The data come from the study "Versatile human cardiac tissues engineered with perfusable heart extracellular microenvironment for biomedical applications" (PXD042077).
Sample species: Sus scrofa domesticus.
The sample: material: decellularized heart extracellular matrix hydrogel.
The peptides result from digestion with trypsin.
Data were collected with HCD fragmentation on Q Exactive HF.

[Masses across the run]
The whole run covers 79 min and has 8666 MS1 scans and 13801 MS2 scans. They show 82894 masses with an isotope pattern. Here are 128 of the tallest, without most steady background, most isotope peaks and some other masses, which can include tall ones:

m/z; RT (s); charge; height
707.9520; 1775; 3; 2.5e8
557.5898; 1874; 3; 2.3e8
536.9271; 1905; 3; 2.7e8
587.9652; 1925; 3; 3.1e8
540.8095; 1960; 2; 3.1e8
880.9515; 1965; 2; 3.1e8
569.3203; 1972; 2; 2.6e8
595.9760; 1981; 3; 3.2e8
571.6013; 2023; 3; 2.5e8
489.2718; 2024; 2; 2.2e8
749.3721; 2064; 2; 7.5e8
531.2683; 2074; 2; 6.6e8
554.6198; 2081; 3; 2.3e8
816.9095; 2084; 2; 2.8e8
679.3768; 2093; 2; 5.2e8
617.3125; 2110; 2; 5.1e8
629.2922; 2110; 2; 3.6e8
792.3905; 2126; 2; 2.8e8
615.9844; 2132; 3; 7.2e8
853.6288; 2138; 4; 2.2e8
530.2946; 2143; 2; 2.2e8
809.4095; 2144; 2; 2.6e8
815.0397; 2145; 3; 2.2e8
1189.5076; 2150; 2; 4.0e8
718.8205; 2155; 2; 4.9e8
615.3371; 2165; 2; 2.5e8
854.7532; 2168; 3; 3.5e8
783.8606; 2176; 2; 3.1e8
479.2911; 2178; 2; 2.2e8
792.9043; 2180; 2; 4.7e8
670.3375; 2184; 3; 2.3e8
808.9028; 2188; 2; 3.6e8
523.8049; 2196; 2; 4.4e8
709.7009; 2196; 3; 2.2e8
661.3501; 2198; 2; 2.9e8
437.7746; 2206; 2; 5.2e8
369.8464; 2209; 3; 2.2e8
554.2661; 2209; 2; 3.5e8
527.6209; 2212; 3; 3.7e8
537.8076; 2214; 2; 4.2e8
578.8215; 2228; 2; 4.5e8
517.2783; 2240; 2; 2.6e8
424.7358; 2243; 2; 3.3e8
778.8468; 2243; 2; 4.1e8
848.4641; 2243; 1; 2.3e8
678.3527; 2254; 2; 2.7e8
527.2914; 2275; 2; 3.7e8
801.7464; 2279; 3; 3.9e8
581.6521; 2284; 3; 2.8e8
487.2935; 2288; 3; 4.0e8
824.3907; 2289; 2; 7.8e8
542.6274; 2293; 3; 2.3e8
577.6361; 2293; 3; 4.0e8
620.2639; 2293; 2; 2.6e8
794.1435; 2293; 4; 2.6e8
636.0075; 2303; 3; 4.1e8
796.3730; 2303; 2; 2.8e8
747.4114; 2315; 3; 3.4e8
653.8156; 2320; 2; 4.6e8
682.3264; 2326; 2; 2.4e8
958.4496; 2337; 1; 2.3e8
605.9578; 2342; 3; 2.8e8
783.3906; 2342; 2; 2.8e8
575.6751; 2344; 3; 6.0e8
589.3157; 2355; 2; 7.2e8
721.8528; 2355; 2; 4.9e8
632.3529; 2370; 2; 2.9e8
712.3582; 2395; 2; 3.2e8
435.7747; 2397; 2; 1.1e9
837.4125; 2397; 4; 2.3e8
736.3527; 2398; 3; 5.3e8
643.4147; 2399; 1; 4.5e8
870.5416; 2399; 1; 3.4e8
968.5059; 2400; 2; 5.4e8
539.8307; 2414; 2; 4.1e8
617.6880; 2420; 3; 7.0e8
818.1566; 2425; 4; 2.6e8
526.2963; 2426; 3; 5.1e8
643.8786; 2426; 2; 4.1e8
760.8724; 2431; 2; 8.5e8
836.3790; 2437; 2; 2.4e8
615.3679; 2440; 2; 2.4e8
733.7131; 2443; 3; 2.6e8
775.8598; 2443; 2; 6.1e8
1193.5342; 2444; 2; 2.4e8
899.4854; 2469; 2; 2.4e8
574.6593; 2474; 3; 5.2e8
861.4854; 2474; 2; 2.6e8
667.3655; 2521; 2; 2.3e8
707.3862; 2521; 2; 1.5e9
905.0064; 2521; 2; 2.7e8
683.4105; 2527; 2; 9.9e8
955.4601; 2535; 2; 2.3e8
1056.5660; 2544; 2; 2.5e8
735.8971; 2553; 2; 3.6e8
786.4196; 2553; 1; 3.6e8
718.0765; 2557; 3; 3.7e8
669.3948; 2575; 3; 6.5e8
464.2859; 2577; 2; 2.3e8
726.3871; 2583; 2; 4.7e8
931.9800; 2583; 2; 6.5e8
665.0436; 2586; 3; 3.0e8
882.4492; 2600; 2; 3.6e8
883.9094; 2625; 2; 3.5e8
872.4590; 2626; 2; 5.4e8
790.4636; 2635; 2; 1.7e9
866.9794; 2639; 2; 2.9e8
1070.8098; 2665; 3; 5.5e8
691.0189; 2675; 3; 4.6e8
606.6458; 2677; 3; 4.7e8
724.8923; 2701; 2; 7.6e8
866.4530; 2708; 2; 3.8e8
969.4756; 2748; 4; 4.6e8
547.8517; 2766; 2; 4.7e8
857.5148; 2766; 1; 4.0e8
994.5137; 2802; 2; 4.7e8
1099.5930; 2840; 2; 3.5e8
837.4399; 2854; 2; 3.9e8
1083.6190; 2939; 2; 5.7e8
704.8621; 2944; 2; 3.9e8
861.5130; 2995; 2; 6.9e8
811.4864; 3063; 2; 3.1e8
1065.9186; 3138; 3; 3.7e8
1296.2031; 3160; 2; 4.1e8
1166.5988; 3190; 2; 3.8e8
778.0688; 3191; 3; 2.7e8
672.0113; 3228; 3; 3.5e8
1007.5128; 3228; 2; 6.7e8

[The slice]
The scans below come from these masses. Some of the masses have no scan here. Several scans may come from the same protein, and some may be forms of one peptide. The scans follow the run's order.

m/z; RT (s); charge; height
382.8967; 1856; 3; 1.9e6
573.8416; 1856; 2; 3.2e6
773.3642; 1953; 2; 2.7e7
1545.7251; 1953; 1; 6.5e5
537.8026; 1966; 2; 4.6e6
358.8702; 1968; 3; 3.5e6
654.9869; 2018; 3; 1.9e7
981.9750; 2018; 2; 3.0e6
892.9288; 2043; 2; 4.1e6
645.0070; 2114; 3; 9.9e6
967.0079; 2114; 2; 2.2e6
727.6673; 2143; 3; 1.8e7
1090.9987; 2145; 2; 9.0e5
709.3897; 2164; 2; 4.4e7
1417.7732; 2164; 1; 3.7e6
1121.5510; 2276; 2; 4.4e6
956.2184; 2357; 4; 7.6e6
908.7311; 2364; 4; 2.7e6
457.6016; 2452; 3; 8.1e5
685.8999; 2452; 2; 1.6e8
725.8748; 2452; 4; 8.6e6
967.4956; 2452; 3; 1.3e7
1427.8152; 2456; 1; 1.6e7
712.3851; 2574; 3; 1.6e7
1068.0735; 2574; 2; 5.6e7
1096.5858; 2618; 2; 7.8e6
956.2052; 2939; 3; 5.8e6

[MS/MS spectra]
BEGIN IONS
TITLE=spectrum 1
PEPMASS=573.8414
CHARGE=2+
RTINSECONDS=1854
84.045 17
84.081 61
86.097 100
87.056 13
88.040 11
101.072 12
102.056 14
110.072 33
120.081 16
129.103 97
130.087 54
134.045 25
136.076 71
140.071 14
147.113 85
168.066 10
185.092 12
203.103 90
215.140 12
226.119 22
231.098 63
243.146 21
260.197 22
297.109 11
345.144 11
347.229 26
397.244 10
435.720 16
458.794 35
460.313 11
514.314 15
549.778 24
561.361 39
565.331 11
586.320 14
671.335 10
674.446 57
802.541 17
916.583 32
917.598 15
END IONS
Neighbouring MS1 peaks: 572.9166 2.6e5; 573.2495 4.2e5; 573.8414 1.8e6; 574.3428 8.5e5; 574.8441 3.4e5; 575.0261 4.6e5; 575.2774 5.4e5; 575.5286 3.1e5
First choice: TENKLTLSIK
Conf.: 99%
Annotation:
| m/z | ion |
|---|---|
| 147.113 | y1 |
| 260.197 | y2 |
| 347.229 | y3 |
| 460.313 | y4 |
| 561.361 | y5 |
| 674.446 | y6 |
| 802.541 | y7 |
| 916.583 | y8 |
| 458.794 | y8(2+) |
| 231.098 | b2 |
| 345.144 | b3 |
| 586.320 | b5 |
| 129.103 | y1-H2O |
| 130.087 | y1-NH3 |
| 514.314 | y9-H2O(2+) |
| 203.103 | a2 |
| 565.331 | precursor-NH3(2+) |
| 215.140 | internal LT |
| 243.146 | internal NK |
| 84.045 | immonium E-H2O |
| 84.081 | immonium K-NH3 |
| 86.097 | immonium L/I |
| 87.056 | immonium N |
| 102.056 | immonium E |

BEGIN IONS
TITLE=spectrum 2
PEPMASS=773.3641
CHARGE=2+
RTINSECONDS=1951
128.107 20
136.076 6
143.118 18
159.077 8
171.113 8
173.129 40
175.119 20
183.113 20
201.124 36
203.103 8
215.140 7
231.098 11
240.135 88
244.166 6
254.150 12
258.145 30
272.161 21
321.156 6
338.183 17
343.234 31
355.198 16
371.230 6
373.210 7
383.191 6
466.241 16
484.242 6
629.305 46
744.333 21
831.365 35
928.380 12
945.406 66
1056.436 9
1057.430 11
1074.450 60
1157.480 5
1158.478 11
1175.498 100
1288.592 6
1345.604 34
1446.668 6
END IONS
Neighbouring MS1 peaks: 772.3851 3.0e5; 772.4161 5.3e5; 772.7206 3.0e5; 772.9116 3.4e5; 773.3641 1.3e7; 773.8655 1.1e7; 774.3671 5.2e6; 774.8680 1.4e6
First choice: VTGLTENSDYQYR
Conf.: 99%
Annotation:
| m/z | ion |
|---|---|
| 175.119 | y1 |
| 338.183 | y2 |
| 466.241 | y3 |
| 629.305 | y4 |
| 744.333 | y5 |
| 831.365 | y6 |
| 945.406 | y7 |
| 1074.450 | y8 |
| 1175.498 | y9 |
| 1288.592 | y10 |
| 1345.604 | y11 |
| 201.124 | b2 |
| 258.145 | b3 |
| 371.230 | b4 |
| 321.156 | y2-NH3 |
| 928.380 | y7-NH3 |
| 1056.436 | y8-H2O |
| 1057.430 | y8-NH3 |
| 1157.480 | y9-H2O |
| 1158.478 | y9-NH3 |
| 183.113 | b2-H2O |
| 240.135 | b3-H2O |
| 173.129 | a2 |
| 343.234 | a4 |
| 143.118 | internal GL-CO |
| 159.077 | internal TG |
| 171.113 | internal GL |
| 203.103 | internal TE-CO |
| 215.140 | internal LT |
| 231.098 | internal TE |
| 254.150 | internal TGL-H2O |
| 272.161 | internal TGL |
| 373.210 | internal TGLT |
| 136.076 | immonium Y |

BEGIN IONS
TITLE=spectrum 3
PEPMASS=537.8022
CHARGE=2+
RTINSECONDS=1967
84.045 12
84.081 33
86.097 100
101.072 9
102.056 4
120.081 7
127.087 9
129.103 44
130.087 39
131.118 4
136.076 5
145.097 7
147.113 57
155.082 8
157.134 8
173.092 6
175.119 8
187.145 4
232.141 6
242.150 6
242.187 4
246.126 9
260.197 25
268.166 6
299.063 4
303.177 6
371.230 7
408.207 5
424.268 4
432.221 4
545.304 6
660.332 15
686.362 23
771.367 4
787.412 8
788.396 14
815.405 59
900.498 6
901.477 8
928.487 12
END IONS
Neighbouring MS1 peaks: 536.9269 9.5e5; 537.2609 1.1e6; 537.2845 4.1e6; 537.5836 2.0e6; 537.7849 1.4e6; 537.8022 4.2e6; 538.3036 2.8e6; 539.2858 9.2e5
First choice: GPIRFDEIK
Conf.: 99%
Annotation:
| m/z | ion |
|---|---|
| 147.113 | y1 |
| 260.197 | y2 |
| 155.082 | b2 |
| 268.166 | b3 |
| 424.268 | b4 |
| 686.362 | b6 |
| 815.405 | b7 |
| 408.207 | b7(2+) |
| 928.487 | b8 |
| 129.103 | y1-H2O |
| 130.087 | y1-NH3 |
| 242.187 | y2-H2O |
| 371.230 | y3-H2O |
| 127.087 | a2 |
| 787.412 | a7 |
| 900.498 | a8 |
| 84.045 | immonium E-H2O |
| 84.081 | immonium K-NH3 |
| 86.097 | immonium L/I |
| 102.056 | immonium E |
| 120.081 | immonium F |
Probably co-isolated: ATLQDLEQR, charge 2, m/z 537.28; its peaks: b2 173.092, y1 175.119, y2 303.177, y3 432.221, y4 545.304, y5 660.332, y6 788.396, y7 901.477

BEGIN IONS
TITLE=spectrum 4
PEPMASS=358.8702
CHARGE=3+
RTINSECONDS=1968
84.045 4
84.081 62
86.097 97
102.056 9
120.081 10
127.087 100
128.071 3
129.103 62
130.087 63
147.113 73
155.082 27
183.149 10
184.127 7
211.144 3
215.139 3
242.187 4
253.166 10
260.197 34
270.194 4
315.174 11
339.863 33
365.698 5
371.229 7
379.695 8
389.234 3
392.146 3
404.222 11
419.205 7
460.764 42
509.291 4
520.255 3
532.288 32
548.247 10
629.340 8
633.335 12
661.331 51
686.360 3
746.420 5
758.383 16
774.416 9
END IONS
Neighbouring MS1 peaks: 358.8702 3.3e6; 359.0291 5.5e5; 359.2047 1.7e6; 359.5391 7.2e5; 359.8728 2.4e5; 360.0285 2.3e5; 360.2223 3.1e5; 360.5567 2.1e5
The same neutral mass as scan 3, at another charge and at about the same time. Shared peaks include that scan's b2, b6, y1 and y2.
First choice: GPIRFDEIK
Conf.: 99%
Annotation:
| m/z | ion |
|---|---|
| 147.113 | y1 |
| 260.197 | y2 |
| 404.222 | y6(2+) |
| 460.764 | y7(2+) |
| 509.291 | y8(2+) |
| 339.863 | y8(3+) |
| 155.082 | b2 |
| 686.360 | b6 |
| 129.103 | y1-H2O |
| 130.087 | y1-NH3 |
| 242.187 | y2-H2O |
| 371.229 | y3-H2O |
| 127.087 | a2 |
| 183.149 | internal PI-CO |
| 211.144 | internal PI |
| 270.194 | internal IR |
| 392.146 | internal FDE |
| 419.205 | internal RFD |
| 532.288 | internal IRFD |
| 548.247 | internal RFDE |
| 629.340 | internal PIRFD |
| 758.383 | internal PIRFDE |
| 84.045 | immonium E-H2O |
| 84.081 | immonium K-NH3 |
| 86.097 | immonium L/I |
| 102.056 | immonium E |
| 120.081 | immonium F |

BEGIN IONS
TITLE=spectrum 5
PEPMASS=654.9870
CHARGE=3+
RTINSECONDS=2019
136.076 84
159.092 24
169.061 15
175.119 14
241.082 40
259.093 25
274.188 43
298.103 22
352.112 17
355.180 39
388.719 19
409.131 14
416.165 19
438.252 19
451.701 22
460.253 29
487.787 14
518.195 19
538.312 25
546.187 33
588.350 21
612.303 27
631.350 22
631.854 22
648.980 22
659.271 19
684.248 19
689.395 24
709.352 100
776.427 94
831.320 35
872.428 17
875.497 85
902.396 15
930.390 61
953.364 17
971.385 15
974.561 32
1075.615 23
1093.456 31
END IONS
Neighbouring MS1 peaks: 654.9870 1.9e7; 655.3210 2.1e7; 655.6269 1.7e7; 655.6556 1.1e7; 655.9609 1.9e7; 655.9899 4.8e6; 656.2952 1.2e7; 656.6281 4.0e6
First choice: QGEEEEWTVVSTKGEVR
Conf.: 99%
Annotation:
| m/z | ion |
|---|---|
| 175.119 | y1 |
| 274.188 | y2 |
| 460.253 | y4 |
| 588.350 | y5 |
| 689.395 | y6 |
| 776.427 | y7 |
| 388.719 | y7(2+) |
| 875.497 | y8 |
| 438.252 | y8(2+) |
| 974.561 | y9 |
| 487.787 | y9(2+) |
| 1075.615 | y10 |
| 538.312 | y10(2+) |
| 631.350 | y11(2+) |
| 612.303 | y16(3+) |
| 169.061 | b2-NH3 |
| 298.103 | b3-NH3 |
| 684.248 | b6-H2O |
| 971.385 | b8-H2O |
| 648.980 | precursor-H2O(3+) |
| 241.082 | internal EE-H2O |
| 259.093 | internal EE |
| 159.092 | immonium W |
| 631.854 | y11(2+) M+1 |

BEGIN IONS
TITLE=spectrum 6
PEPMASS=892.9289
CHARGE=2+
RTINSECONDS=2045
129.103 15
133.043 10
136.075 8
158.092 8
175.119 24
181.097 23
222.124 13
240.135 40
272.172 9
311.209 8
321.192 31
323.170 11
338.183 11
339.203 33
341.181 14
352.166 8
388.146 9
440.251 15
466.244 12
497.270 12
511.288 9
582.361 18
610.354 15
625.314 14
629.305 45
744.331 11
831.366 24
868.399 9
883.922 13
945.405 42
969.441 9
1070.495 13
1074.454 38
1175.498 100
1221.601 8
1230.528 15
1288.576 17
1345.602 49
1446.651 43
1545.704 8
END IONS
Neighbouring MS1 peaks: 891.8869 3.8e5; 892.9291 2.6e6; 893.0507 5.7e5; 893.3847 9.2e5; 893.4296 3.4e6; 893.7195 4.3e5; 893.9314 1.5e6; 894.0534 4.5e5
Against scan 2, this peptide measures about 239.13 Da heavier. The peaks in common include that scan's y4, y5, y6, y7, y8, y9, y10 and y11. Shifted by that mass: that scan's b2 to 440.251 (b4 here), b3 to 497.270 (b5 here), b4 to 610.354 (b6 here).
First choice: [-17.0265]-QKVTGLTENSDYQYR
Conf.: 99%
Annotation:
| m/z | ion |
|---|---|
| 175.119 | y1 |
| 338.183 | y2 |
| 466.244 | y3 |
| 629.305 | y4 |
| 744.331 | y5 |
| 831.366 | y6 |
| 945.405 | y7 |
| 1074.454 | y8 |
| 1175.498 | y9 |
| 1288.576 | y10 |
| 1345.602 | y11 |
| 1446.651 | y12 |
| 1545.704 | y13 |
| 240.135 | b2 |
| 339.203 | b3 |
| 440.251 | b4 |
| 497.270 | b5 |
| 610.354 | b6 |
| 158.092 | y1-NH3 |
| 222.124 | b2-H2O |
| 321.192 | b3-H2O |
| 311.209 | a3 |
| 582.361 | a6 |
| 883.922 | precursor-H2O(2+) |
| 136.075 | immonium Y |

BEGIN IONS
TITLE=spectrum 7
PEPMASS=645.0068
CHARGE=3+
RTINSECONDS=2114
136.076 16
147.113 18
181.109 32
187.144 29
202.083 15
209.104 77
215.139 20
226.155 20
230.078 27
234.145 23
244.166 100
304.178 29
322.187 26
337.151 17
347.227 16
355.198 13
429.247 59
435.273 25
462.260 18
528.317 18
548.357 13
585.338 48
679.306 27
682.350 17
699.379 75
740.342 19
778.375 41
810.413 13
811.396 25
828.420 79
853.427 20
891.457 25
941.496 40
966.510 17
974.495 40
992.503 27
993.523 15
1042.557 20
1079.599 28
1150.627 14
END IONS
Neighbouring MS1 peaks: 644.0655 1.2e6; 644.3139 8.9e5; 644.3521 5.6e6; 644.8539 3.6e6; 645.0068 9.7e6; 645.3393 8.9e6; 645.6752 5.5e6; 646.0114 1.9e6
First choice: NDTGKYVLTIENGVGQPK
Conf.: 99%
Annotation:
| m/z | ion |
|---|---|
| 147.113 | y1 |
| 244.166 | y2 |
| 429.247 | y4 |
| 528.317 | y5 |
| 585.338 | y6 |
| 699.379 | y7 |
| 828.420 | y8 |
| 1042.557 | y10 |
| 230.078 | b2 |
| 679.306 | b6 |
| 778.375 | b7 |
| 891.457 | b8 |
| 992.503 | b9 |
| 226.155 | y2-H2O |
| 355.198 | y3-NH3 |
| 682.350 | y7-NH3 |
| 810.413 | y8-H2O |
| 811.396 | y8-NH3 |
| 974.495 | b9-H2O |
| 202.083 | a2 |
| 187.144 | internal LT-CO |
| 215.139 | internal LT |
| 136.076 | immonium Y |

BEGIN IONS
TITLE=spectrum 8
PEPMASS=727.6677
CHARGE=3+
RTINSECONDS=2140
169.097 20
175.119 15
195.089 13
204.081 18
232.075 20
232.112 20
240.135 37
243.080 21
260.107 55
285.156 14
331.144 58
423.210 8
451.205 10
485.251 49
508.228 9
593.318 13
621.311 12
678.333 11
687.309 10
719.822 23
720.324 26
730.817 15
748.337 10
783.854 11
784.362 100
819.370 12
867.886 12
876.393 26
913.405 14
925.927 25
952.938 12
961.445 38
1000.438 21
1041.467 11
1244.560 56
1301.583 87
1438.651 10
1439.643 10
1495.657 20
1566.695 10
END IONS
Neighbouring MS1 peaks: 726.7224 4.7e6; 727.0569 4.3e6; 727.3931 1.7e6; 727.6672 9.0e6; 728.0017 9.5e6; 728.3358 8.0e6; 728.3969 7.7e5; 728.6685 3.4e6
First choice: VC[+57.0215]AVNAAGHGPFSEPSDFYR
Conf.: 99%
Annotation:
| m/z | ion |
|---|---|
| 175.119 | y1 |
| 485.251 | y3 |
| 687.309 | y5 |
| 784.362 | y6 |
| 913.405 | y7 |
| 1000.438 | y8 |
| 1244.560 | y10 |
| 1301.583 | y11 |
| 1438.651 | y12 |
| 719.822 | y12(2+) |
| 1495.657 | y13 |
| 748.337 | y13(2+) |
| 1566.695 | y14 |
| 783.854 | y14(2+) |
| 819.370 | y15(2+) |
| 876.393 | y16(2+) |
| 925.927 | y17(2+) |
| 961.445 | y18(2+) |
| 1041.467 | y19(2+) |
| 260.107 | b2 |
| 331.144 | b3 |
| 867.886 | y16-NH3(2+) |
| 952.938 | y18-NH3(2+) |
| 232.112 | a2 |
| 195.089 | internal GH |
| 204.081 | internal C[+57.0215]A-CO |
| 232.075 | internal C[+57.0215]A |
| 285.156 | internal AVN |
| 720.324 | y12(2+) M+1 |
| 1439.643 | y12 M+1 |

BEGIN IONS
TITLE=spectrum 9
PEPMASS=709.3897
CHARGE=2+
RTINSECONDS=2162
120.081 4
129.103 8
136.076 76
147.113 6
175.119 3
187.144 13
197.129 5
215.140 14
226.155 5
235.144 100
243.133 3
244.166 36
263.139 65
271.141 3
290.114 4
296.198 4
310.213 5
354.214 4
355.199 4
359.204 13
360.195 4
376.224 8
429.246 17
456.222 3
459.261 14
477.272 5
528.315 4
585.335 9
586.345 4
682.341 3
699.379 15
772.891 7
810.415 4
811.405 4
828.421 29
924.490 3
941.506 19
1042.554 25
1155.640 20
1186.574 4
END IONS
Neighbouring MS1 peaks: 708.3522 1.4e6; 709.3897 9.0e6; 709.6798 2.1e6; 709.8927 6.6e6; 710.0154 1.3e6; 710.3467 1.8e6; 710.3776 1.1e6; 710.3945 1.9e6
Relative to scan 7, this peptide measures about 515.23 Da lighter. The peaks in common include scan 7's y1, y2, y4, y5, y6, y7, y8 and y10. Shifted by that mass: that scan's b7 to 263.139 (b2 here), b8 to 376.224 (b3 here), b9 to 477.272 (b4 here).
First choice: YVLTIENGVGQPK
Conf.: 99%
Annotation:
| m/z | ion |
|---|---|
| 147.113 | y1 |
| 244.166 | y2 |
| 429.246 | y4 |
| 528.315 | y5 |
| 585.335 | y6 |
| 699.379 | y7 |
| 828.421 | y8 |
| 941.506 | y9 |
| 1042.554 | y10 |
| 1155.640 | y11 |
| 263.139 | b2 |
| 376.224 | b3 |
| 477.272 | b4 |
| 129.103 | y1-H2O |
| 226.155 | y2-H2O |
| 354.214 | y3-H2O |
| 355.199 | y3-NH3 |
| 810.415 | y8-H2O |
| 459.261 | b4-H2O |
| 235.144 | a2 |
| 187.144 | internal LT-CO |
| 197.129 | internal LT-H2O |
| 215.140 | internal LT |
| 243.133 | internal IE |
| 271.141 | internal NGV |
| 136.076 | immonium Y |

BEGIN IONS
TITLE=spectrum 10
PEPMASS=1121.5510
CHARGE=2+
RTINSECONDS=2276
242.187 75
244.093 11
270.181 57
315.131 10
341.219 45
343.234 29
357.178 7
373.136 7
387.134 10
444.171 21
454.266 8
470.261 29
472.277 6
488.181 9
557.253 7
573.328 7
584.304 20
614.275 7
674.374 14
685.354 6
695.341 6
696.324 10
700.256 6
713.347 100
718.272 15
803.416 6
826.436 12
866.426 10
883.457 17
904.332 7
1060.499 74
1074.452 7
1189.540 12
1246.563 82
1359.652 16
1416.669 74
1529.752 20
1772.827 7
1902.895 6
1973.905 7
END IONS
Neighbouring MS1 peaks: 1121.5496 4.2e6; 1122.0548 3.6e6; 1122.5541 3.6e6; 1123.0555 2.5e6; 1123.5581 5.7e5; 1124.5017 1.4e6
First choice: [+57.0215]-VLAENEIGIGEPC[+57.0215]ETTEPVK
Conf.: 70%
Other contenders: none of these - 30%
Annotation:
| m/z | ion |
|---|---|
| 343.234 | y3 |
| 472.277 | y4 |
| 573.328 | y5 |
| 674.374 | y6 |
| 803.416 | y7 |
| 1060.499 | y9 |
| 1189.540 | y10 |
| 1246.563 | y11 |
| 1359.652 | y12 |
| 1416.669 | y13 |
| 1529.752 | y14 |
| 1772.827 | y16 |
| 270.181 | b2 |
| 341.219 | b3 |
| 470.261 | b4 |
| 584.304 | b5 |
| 713.347 | b6 |
| 826.436 | b7 |
| 883.457 | b8 |
| 454.266 | y4-H2O |
| 695.341 | b6-H2O |
| 696.324 | b6-NH3 |
| 866.426 | b8-NH3 |
| 242.187 | a2 |
| 685.354 | a6 |
| 244.093 | internal EN |
| 315.131 | internal AEN |
| 357.178 | internal NEI |
| 373.136 | internal ENE |
| 387.134 | internal EPC[+57.0215] |
| 444.171 | internal AENE |
| 488.181 | internal PC[+57.0215]ET |
| 718.272 | internal PC[+57.0215]ETTE |

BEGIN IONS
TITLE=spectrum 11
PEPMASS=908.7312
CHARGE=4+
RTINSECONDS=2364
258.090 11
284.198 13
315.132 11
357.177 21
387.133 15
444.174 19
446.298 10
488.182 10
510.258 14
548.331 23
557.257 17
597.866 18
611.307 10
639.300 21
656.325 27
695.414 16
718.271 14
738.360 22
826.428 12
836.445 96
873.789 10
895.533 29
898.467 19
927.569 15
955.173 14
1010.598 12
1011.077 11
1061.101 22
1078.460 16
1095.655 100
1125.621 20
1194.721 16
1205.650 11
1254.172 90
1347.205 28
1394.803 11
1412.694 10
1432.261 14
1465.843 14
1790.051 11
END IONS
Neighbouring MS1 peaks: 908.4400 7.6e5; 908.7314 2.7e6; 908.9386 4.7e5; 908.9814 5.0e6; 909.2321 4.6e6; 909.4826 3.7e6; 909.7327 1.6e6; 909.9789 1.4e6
First choice: VLAENEIGIGEPC[+57.0215]ETTEPVKAAEVPAPIRDLSVK
Conf.: 90%
Annotation:
| m/z | ion |
|---|---|
| 446.298 | y4 |
| 927.569 | y8 |
| 1095.655 | y10 |
| 548.331 | y10(2+) |
| 1194.721 | y11 |
| 597.866 | y11(2+) |
| 1394.803 | y13 |
| 1465.843 | y14 |
| 1790.051 | y17 |
| 895.533 | y17(2+) |
| 1061.101 | y20(2+) |
| 1125.621 | y21(2+) |
| 1205.650 | y22(2+) |
| 1254.172 | y23(2+) |
| 836.445 | y23(3+) |
| 1347.205 | y25(2+) |
| 898.467 | y25(3+) |
| 1432.261 | y27(2+) |
| 955.173 | y27(3+) |
| 284.198 | b3 |
| 656.325 | b6 |
| 826.428 | b8 |
| 510.258 | b5-NH3 |
| 639.300 | b6-NH3 |
| 258.090 | internal PC[+57.0215] |
| 315.132 | internal AEN |
| 357.177 | internal NEI |
| 387.133 | internal EPC[+57.0215] |
| 444.174 | internal AENE |
| 488.182 | internal PC[+57.0215]ET |
| 718.271 | internal PC[+57.0215]ETTE |

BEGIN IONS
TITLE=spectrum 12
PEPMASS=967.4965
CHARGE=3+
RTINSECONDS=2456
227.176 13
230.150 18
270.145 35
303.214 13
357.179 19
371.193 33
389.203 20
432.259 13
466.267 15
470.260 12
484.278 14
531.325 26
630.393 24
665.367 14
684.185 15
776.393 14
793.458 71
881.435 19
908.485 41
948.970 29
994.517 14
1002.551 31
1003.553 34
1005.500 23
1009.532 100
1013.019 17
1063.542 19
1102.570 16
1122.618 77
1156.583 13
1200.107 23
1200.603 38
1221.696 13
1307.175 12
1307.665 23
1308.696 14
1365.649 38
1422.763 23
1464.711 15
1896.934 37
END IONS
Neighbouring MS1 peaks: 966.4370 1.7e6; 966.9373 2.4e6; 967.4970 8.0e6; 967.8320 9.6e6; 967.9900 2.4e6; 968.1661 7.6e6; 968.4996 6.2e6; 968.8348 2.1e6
First choice: TSVTLSWTKPDFDGGSVITDYVVERK
Conf.: 99%
Annotation:
| m/z | ion |
|---|---|
| 303.214 | y2 |
| 432.259 | y3 |
| 531.325 | y4 |
| 630.393 | y5 |
| 793.458 | y6 |
| 908.485 | y7 |
| 1009.532 | y8 |
| 1122.618 | y9 |
| 1221.696 | y10 |
| 1422.763 | y13 |
| 1896.934 | y17 |
| 948.970 | y17(2+) |
| 1013.019 | y18(2+) |
| 1063.542 | y19(2+) |
| 1156.583 | y20(2+) |
| 1200.107 | y21(2+) |
| 1307.175 | y23(2+) |
| 389.203 | b4 |
| 270.145 | b3-H2O |
| 371.193 | b4-H2O |
| 484.278 | b5-H2O |
| 230.150 | internal TK |
| 1200.603 | y21(2+) M+1 |
| 1307.665 | y23(2+) M+1 |

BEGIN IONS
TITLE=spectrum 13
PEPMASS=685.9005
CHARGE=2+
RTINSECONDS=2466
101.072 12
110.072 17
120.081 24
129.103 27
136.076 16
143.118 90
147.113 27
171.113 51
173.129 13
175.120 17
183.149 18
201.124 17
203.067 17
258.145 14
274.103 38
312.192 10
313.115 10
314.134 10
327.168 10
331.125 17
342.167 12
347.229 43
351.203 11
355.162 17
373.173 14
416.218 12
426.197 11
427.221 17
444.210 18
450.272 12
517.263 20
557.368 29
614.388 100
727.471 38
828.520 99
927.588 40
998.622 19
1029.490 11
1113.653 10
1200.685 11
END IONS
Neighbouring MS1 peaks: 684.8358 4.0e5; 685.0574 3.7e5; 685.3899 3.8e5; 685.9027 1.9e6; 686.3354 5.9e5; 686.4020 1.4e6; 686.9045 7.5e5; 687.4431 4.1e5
First choice: GLSDAVTIGPITVK
Conf.: 99%
Annotation:
| m/z | ion |
|---|---|
| 147.113 | y1 |
| 347.229 | y3 |
| 557.368 | y5 |
| 614.388 | y6 |
| 727.471 | y7 |
| 828.520 | y8 |
| 927.588 | y9 |
| 998.622 | y10 |
| 1113.653 | y11 |
| 1200.685 | y12 |
| 171.113 | b2 |
| 258.145 | b3 |
| 373.173 | b4 |
| 444.210 | b5 |
| 129.103 | y1-H2O |
| 355.162 | b4-H2O |
| 426.197 | b5-H2O |
| 143.118 | a2 |
| 416.218 | a5 |
| 173.129 | internal LS-CO |
| 201.124 | internal LS |
| 203.067 | internal SD |
| 274.103 | internal SDA |
| 312.192 | internal PIT |

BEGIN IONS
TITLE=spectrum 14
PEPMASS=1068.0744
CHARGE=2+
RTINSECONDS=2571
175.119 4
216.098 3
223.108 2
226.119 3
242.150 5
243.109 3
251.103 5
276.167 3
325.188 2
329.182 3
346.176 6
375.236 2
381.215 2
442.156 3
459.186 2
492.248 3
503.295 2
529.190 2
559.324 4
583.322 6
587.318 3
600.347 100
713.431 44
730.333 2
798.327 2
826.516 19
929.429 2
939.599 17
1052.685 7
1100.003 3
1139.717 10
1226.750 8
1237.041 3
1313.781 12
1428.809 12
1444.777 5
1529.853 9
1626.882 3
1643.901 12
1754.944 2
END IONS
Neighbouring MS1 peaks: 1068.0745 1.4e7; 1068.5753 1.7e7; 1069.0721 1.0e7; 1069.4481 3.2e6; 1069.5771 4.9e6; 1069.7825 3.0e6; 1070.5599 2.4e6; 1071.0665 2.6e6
First choice: YSIQNTDSSSLLIIPQVTR
Conf.: 99%
Annotation:
| m/z | ion |
|---|---|
| 175.119 | y1 |
| 276.167 | y2 |
| 375.236 | y3 |
| 503.295 | y4 |
| 600.347 | y5 |
| 713.431 | y6 |
| 826.516 | y7 |
| 939.599 | y8 |
| 1052.685 | y9 |
| 1139.717 | y10 |
| 1226.750 | y11 |
| 1313.781 | y12 |
| 1428.809 | y13 |
| 1529.853 | y14 |
| 1643.901 | y15 |
| 251.103 | b2 |
| 492.248 | b4 |
| 583.322 | y5-NH3 |
| 1626.882 | y15-NH3 |
| 1754.944 | y16-NH3 |
| 346.176 | b3-H2O |
| 223.108 | a2 |
| 216.098 | internal NT |
| 226.119 | internal PQ |
| 242.150 | internal IQ |
| 243.109 | internal QN |
| 325.188 | internal PQV |
| 329.182 | internal SIQ |
| 459.186 | internal QNTD |

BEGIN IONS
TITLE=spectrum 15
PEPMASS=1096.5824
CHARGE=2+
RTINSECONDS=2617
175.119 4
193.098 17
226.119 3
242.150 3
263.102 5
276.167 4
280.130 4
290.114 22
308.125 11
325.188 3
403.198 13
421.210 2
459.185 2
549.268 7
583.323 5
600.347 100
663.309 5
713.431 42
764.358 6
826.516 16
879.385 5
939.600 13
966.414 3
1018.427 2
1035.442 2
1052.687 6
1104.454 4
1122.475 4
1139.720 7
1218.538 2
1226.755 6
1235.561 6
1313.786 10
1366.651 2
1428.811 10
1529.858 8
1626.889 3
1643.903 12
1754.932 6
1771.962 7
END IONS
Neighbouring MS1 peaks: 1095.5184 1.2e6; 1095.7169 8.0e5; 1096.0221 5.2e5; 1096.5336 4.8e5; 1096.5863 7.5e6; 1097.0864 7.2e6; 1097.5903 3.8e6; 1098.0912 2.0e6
Against scan 14, this peptide measures about 57.02 Da heavier. Recurring here: scan 14's y8, y9, y10, y11, y12, y13, y14 and y15. Moved by the same mass: that scan's b2 to 308.125, b4 to 549.268.
First choice: [+57.0215]-YSIQNTDSSSLLIIPQVTR
Conf.: 65%
Other contenders: none of these - 35%
Annotation:
| m/z | ion |
|---|---|
| 175.119 | y1 |
| 276.167 | y2 |
| 600.347 | y5 |
| 713.431 | y6 |
| 826.516 | y7 |
| 939.600 | y8 |
| 1052.687 | y9 |
| 1139.720 | y10 |
| 1226.755 | y11 |
| 1313.786 | y12 |
| 1428.811 | y13 |
| 1529.858 | y14 |
| 1643.903 | y15 |
| 1771.962 | y16 |
| 308.125 | b2 |
| 421.210 | b3 |
| 549.268 | b4 |
| 663.309 | b5 |
| 764.358 | b6 |
| 879.385 | b7 |
| 966.414 | b8 |
| 1366.651 | b12 |
| 583.323 | y5-NH3 |
| 1754.932 | y16-NH3 |
| 290.114 | b2-H2O |
| 403.198 | b3-H2O |
| 1035.442 | b9-H2O |
| 1122.475 | b10-H2O |
| 1235.561 | b11-H2O |
| 193.098 | a1 |
| 280.130 | a2 |
| 226.119 | internal PQ |
| 242.150 | internal IQ |
| 325.188 | internal PQV |
| 459.185 | internal QNTD |

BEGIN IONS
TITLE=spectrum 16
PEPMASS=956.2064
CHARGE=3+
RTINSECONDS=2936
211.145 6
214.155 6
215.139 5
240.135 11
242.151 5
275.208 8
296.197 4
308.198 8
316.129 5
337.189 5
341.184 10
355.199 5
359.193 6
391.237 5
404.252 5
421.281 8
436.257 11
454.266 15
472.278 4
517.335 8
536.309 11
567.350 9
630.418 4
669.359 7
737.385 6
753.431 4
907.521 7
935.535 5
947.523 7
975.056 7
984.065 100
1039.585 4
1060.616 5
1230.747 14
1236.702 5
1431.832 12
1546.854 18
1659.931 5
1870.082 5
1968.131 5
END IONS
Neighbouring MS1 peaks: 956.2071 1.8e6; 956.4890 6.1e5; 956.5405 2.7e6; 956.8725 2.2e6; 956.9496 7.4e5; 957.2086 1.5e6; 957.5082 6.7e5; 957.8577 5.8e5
First choice: GTVTLLWEPPLIDGGSPIINYIIEKK
Conf.: 99%
Annotation:
| m/z | ion |
|---|---|
| 275.208 | y2 |
| 404.252 | y3 |
| 517.335 | y4 |
| 630.418 | y5 |
| 907.521 | y7 |
| 454.266 | y7(2+) |
| 567.350 | y9(2+) |
| 1230.747 | y10 |
| 1431.832 | y13 |
| 1546.854 | y14 |
| 1659.931 | y15 |
| 1870.082 | y17 |
| 935.535 | y17(2+) |
| 984.065 | y18(2+) |
| 359.193 | b4 |
| 472.278 | b5 |
| 975.056 | y18-H2O(2+) |
| 1039.585 | y19-H2O(2+) |
| 240.135 | b3-H2O |
| 341.184 | b4-H2O |
| 753.431 | b7-H2O |
| 211.145 | internal PL |
| 215.139 | internal TL |
| 308.198 | internal PPL |
| 316.129 | internal WE |
| 355.199 | internal GSPI |
| 421.281 | internal PPLI |
| 536.309 | internal PPLID |

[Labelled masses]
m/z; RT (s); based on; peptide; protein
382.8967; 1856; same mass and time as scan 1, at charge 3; TENKLTLSIK; Titin (A0A8D0P1X1)
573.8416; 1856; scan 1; TENKLTLSIK; Titin (A0A8D0P1X1)
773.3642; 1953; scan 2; VTGLTENSDYQYR; Titin (A0A8D0P1X1)
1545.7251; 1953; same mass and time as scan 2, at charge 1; VTGLTENSDYQYR; Titin (A0A8D0P1X1)
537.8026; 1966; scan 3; GPIRFDEIK; Titin (A0A8D0P1X1)
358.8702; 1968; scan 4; GPIRFDEIK; Titin (A0A8D0P1X1)
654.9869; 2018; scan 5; QGEEEEWTVVSTKGEVR; Titin (A0A8D0P1X1)
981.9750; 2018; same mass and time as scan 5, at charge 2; QGEEEEWTVVSTKGEVR; Titin (A0A8D0P1X1)
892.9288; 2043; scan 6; [-17.0265]-QKVTGLTENSDYQYR; Titin (A0A8D0P1X1)
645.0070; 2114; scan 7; NDTGKYVLTIENGVGQPK; Titin (A0A8D0P1X1)
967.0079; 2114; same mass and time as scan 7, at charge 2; NDTGKYVLTIENGVGQPK; Titin (A0A8D0P1X1)
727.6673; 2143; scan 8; VC[+57.0215]AVNAAGHGPFSEPSDFYR; Titin (A0A8D0P1X1)
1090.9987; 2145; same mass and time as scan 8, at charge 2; VC[+57.0215]AVNAAGHGPFSEPSDFYR; Titin (A0A8D0P1X1)
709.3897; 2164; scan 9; YVLTIENGVGQPK; Titin (A0A8D0P1X1)
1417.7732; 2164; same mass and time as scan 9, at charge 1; YVLTIENGVGQPK; Titin (A0A8D0P1X1)
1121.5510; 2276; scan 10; [+57.0215]-VLAENEIGIGEPC[+57.0215]ETTEPVK (uncertain); Titin (A0A8D0P1X1), if the peptide is right
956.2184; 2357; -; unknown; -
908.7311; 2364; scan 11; VLAENEIGIGEPC[+57.0215]ETTEPVKAAEVPAPIRDLSVK; Titin (A0A8D0P1X1)
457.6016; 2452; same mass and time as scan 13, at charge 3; GLSDAVTIGPITVK; Titin (A0A8D0P1X1)
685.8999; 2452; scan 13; GLSDAVTIGPITVK; Titin (A0A8D0P1X1)
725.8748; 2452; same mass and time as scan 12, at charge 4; TSVTLSWTKPDFDGGSVITDYVVERK; Titin (A0A8D0P1X1)
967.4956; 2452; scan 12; TSVTLSWTKPDFDGGSVITDYVVERK; Titin (A0A8D0P1X1)
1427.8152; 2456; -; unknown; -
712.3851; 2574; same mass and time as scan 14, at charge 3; YSIQNTDSSSLLIIPQVTR; Titin (A0A8D0P1X1)
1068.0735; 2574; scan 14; YSIQNTDSSSLLIIPQVTR; Titin (A0A8D0P1X1)
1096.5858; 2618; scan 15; [+57.0215]-YSIQNTDSSSLLIIPQVTR (uncertain); Titin (A0A8D0P1X1), if the peptide is right
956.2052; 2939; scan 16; GTVTLLWEPPLIDGGSPIINYIIEKK; Titin (A0A8D0P1X1)

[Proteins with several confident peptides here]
- Scans 1, 2, 3, 4, 5, 6, 7, 8, 9, 11, 12, 13, 14 and 16: 13 peptides of Titin (A0A8D0P1X1). These scans cover residues 20733-20767, 20815-20831, 20926-20962, 20988-21013, 21047-21080, 21085-21110, 21150-21163, 21223-21232 and 21270-21278 of its 27034 residues. Scans 10 and 15 may belong here too.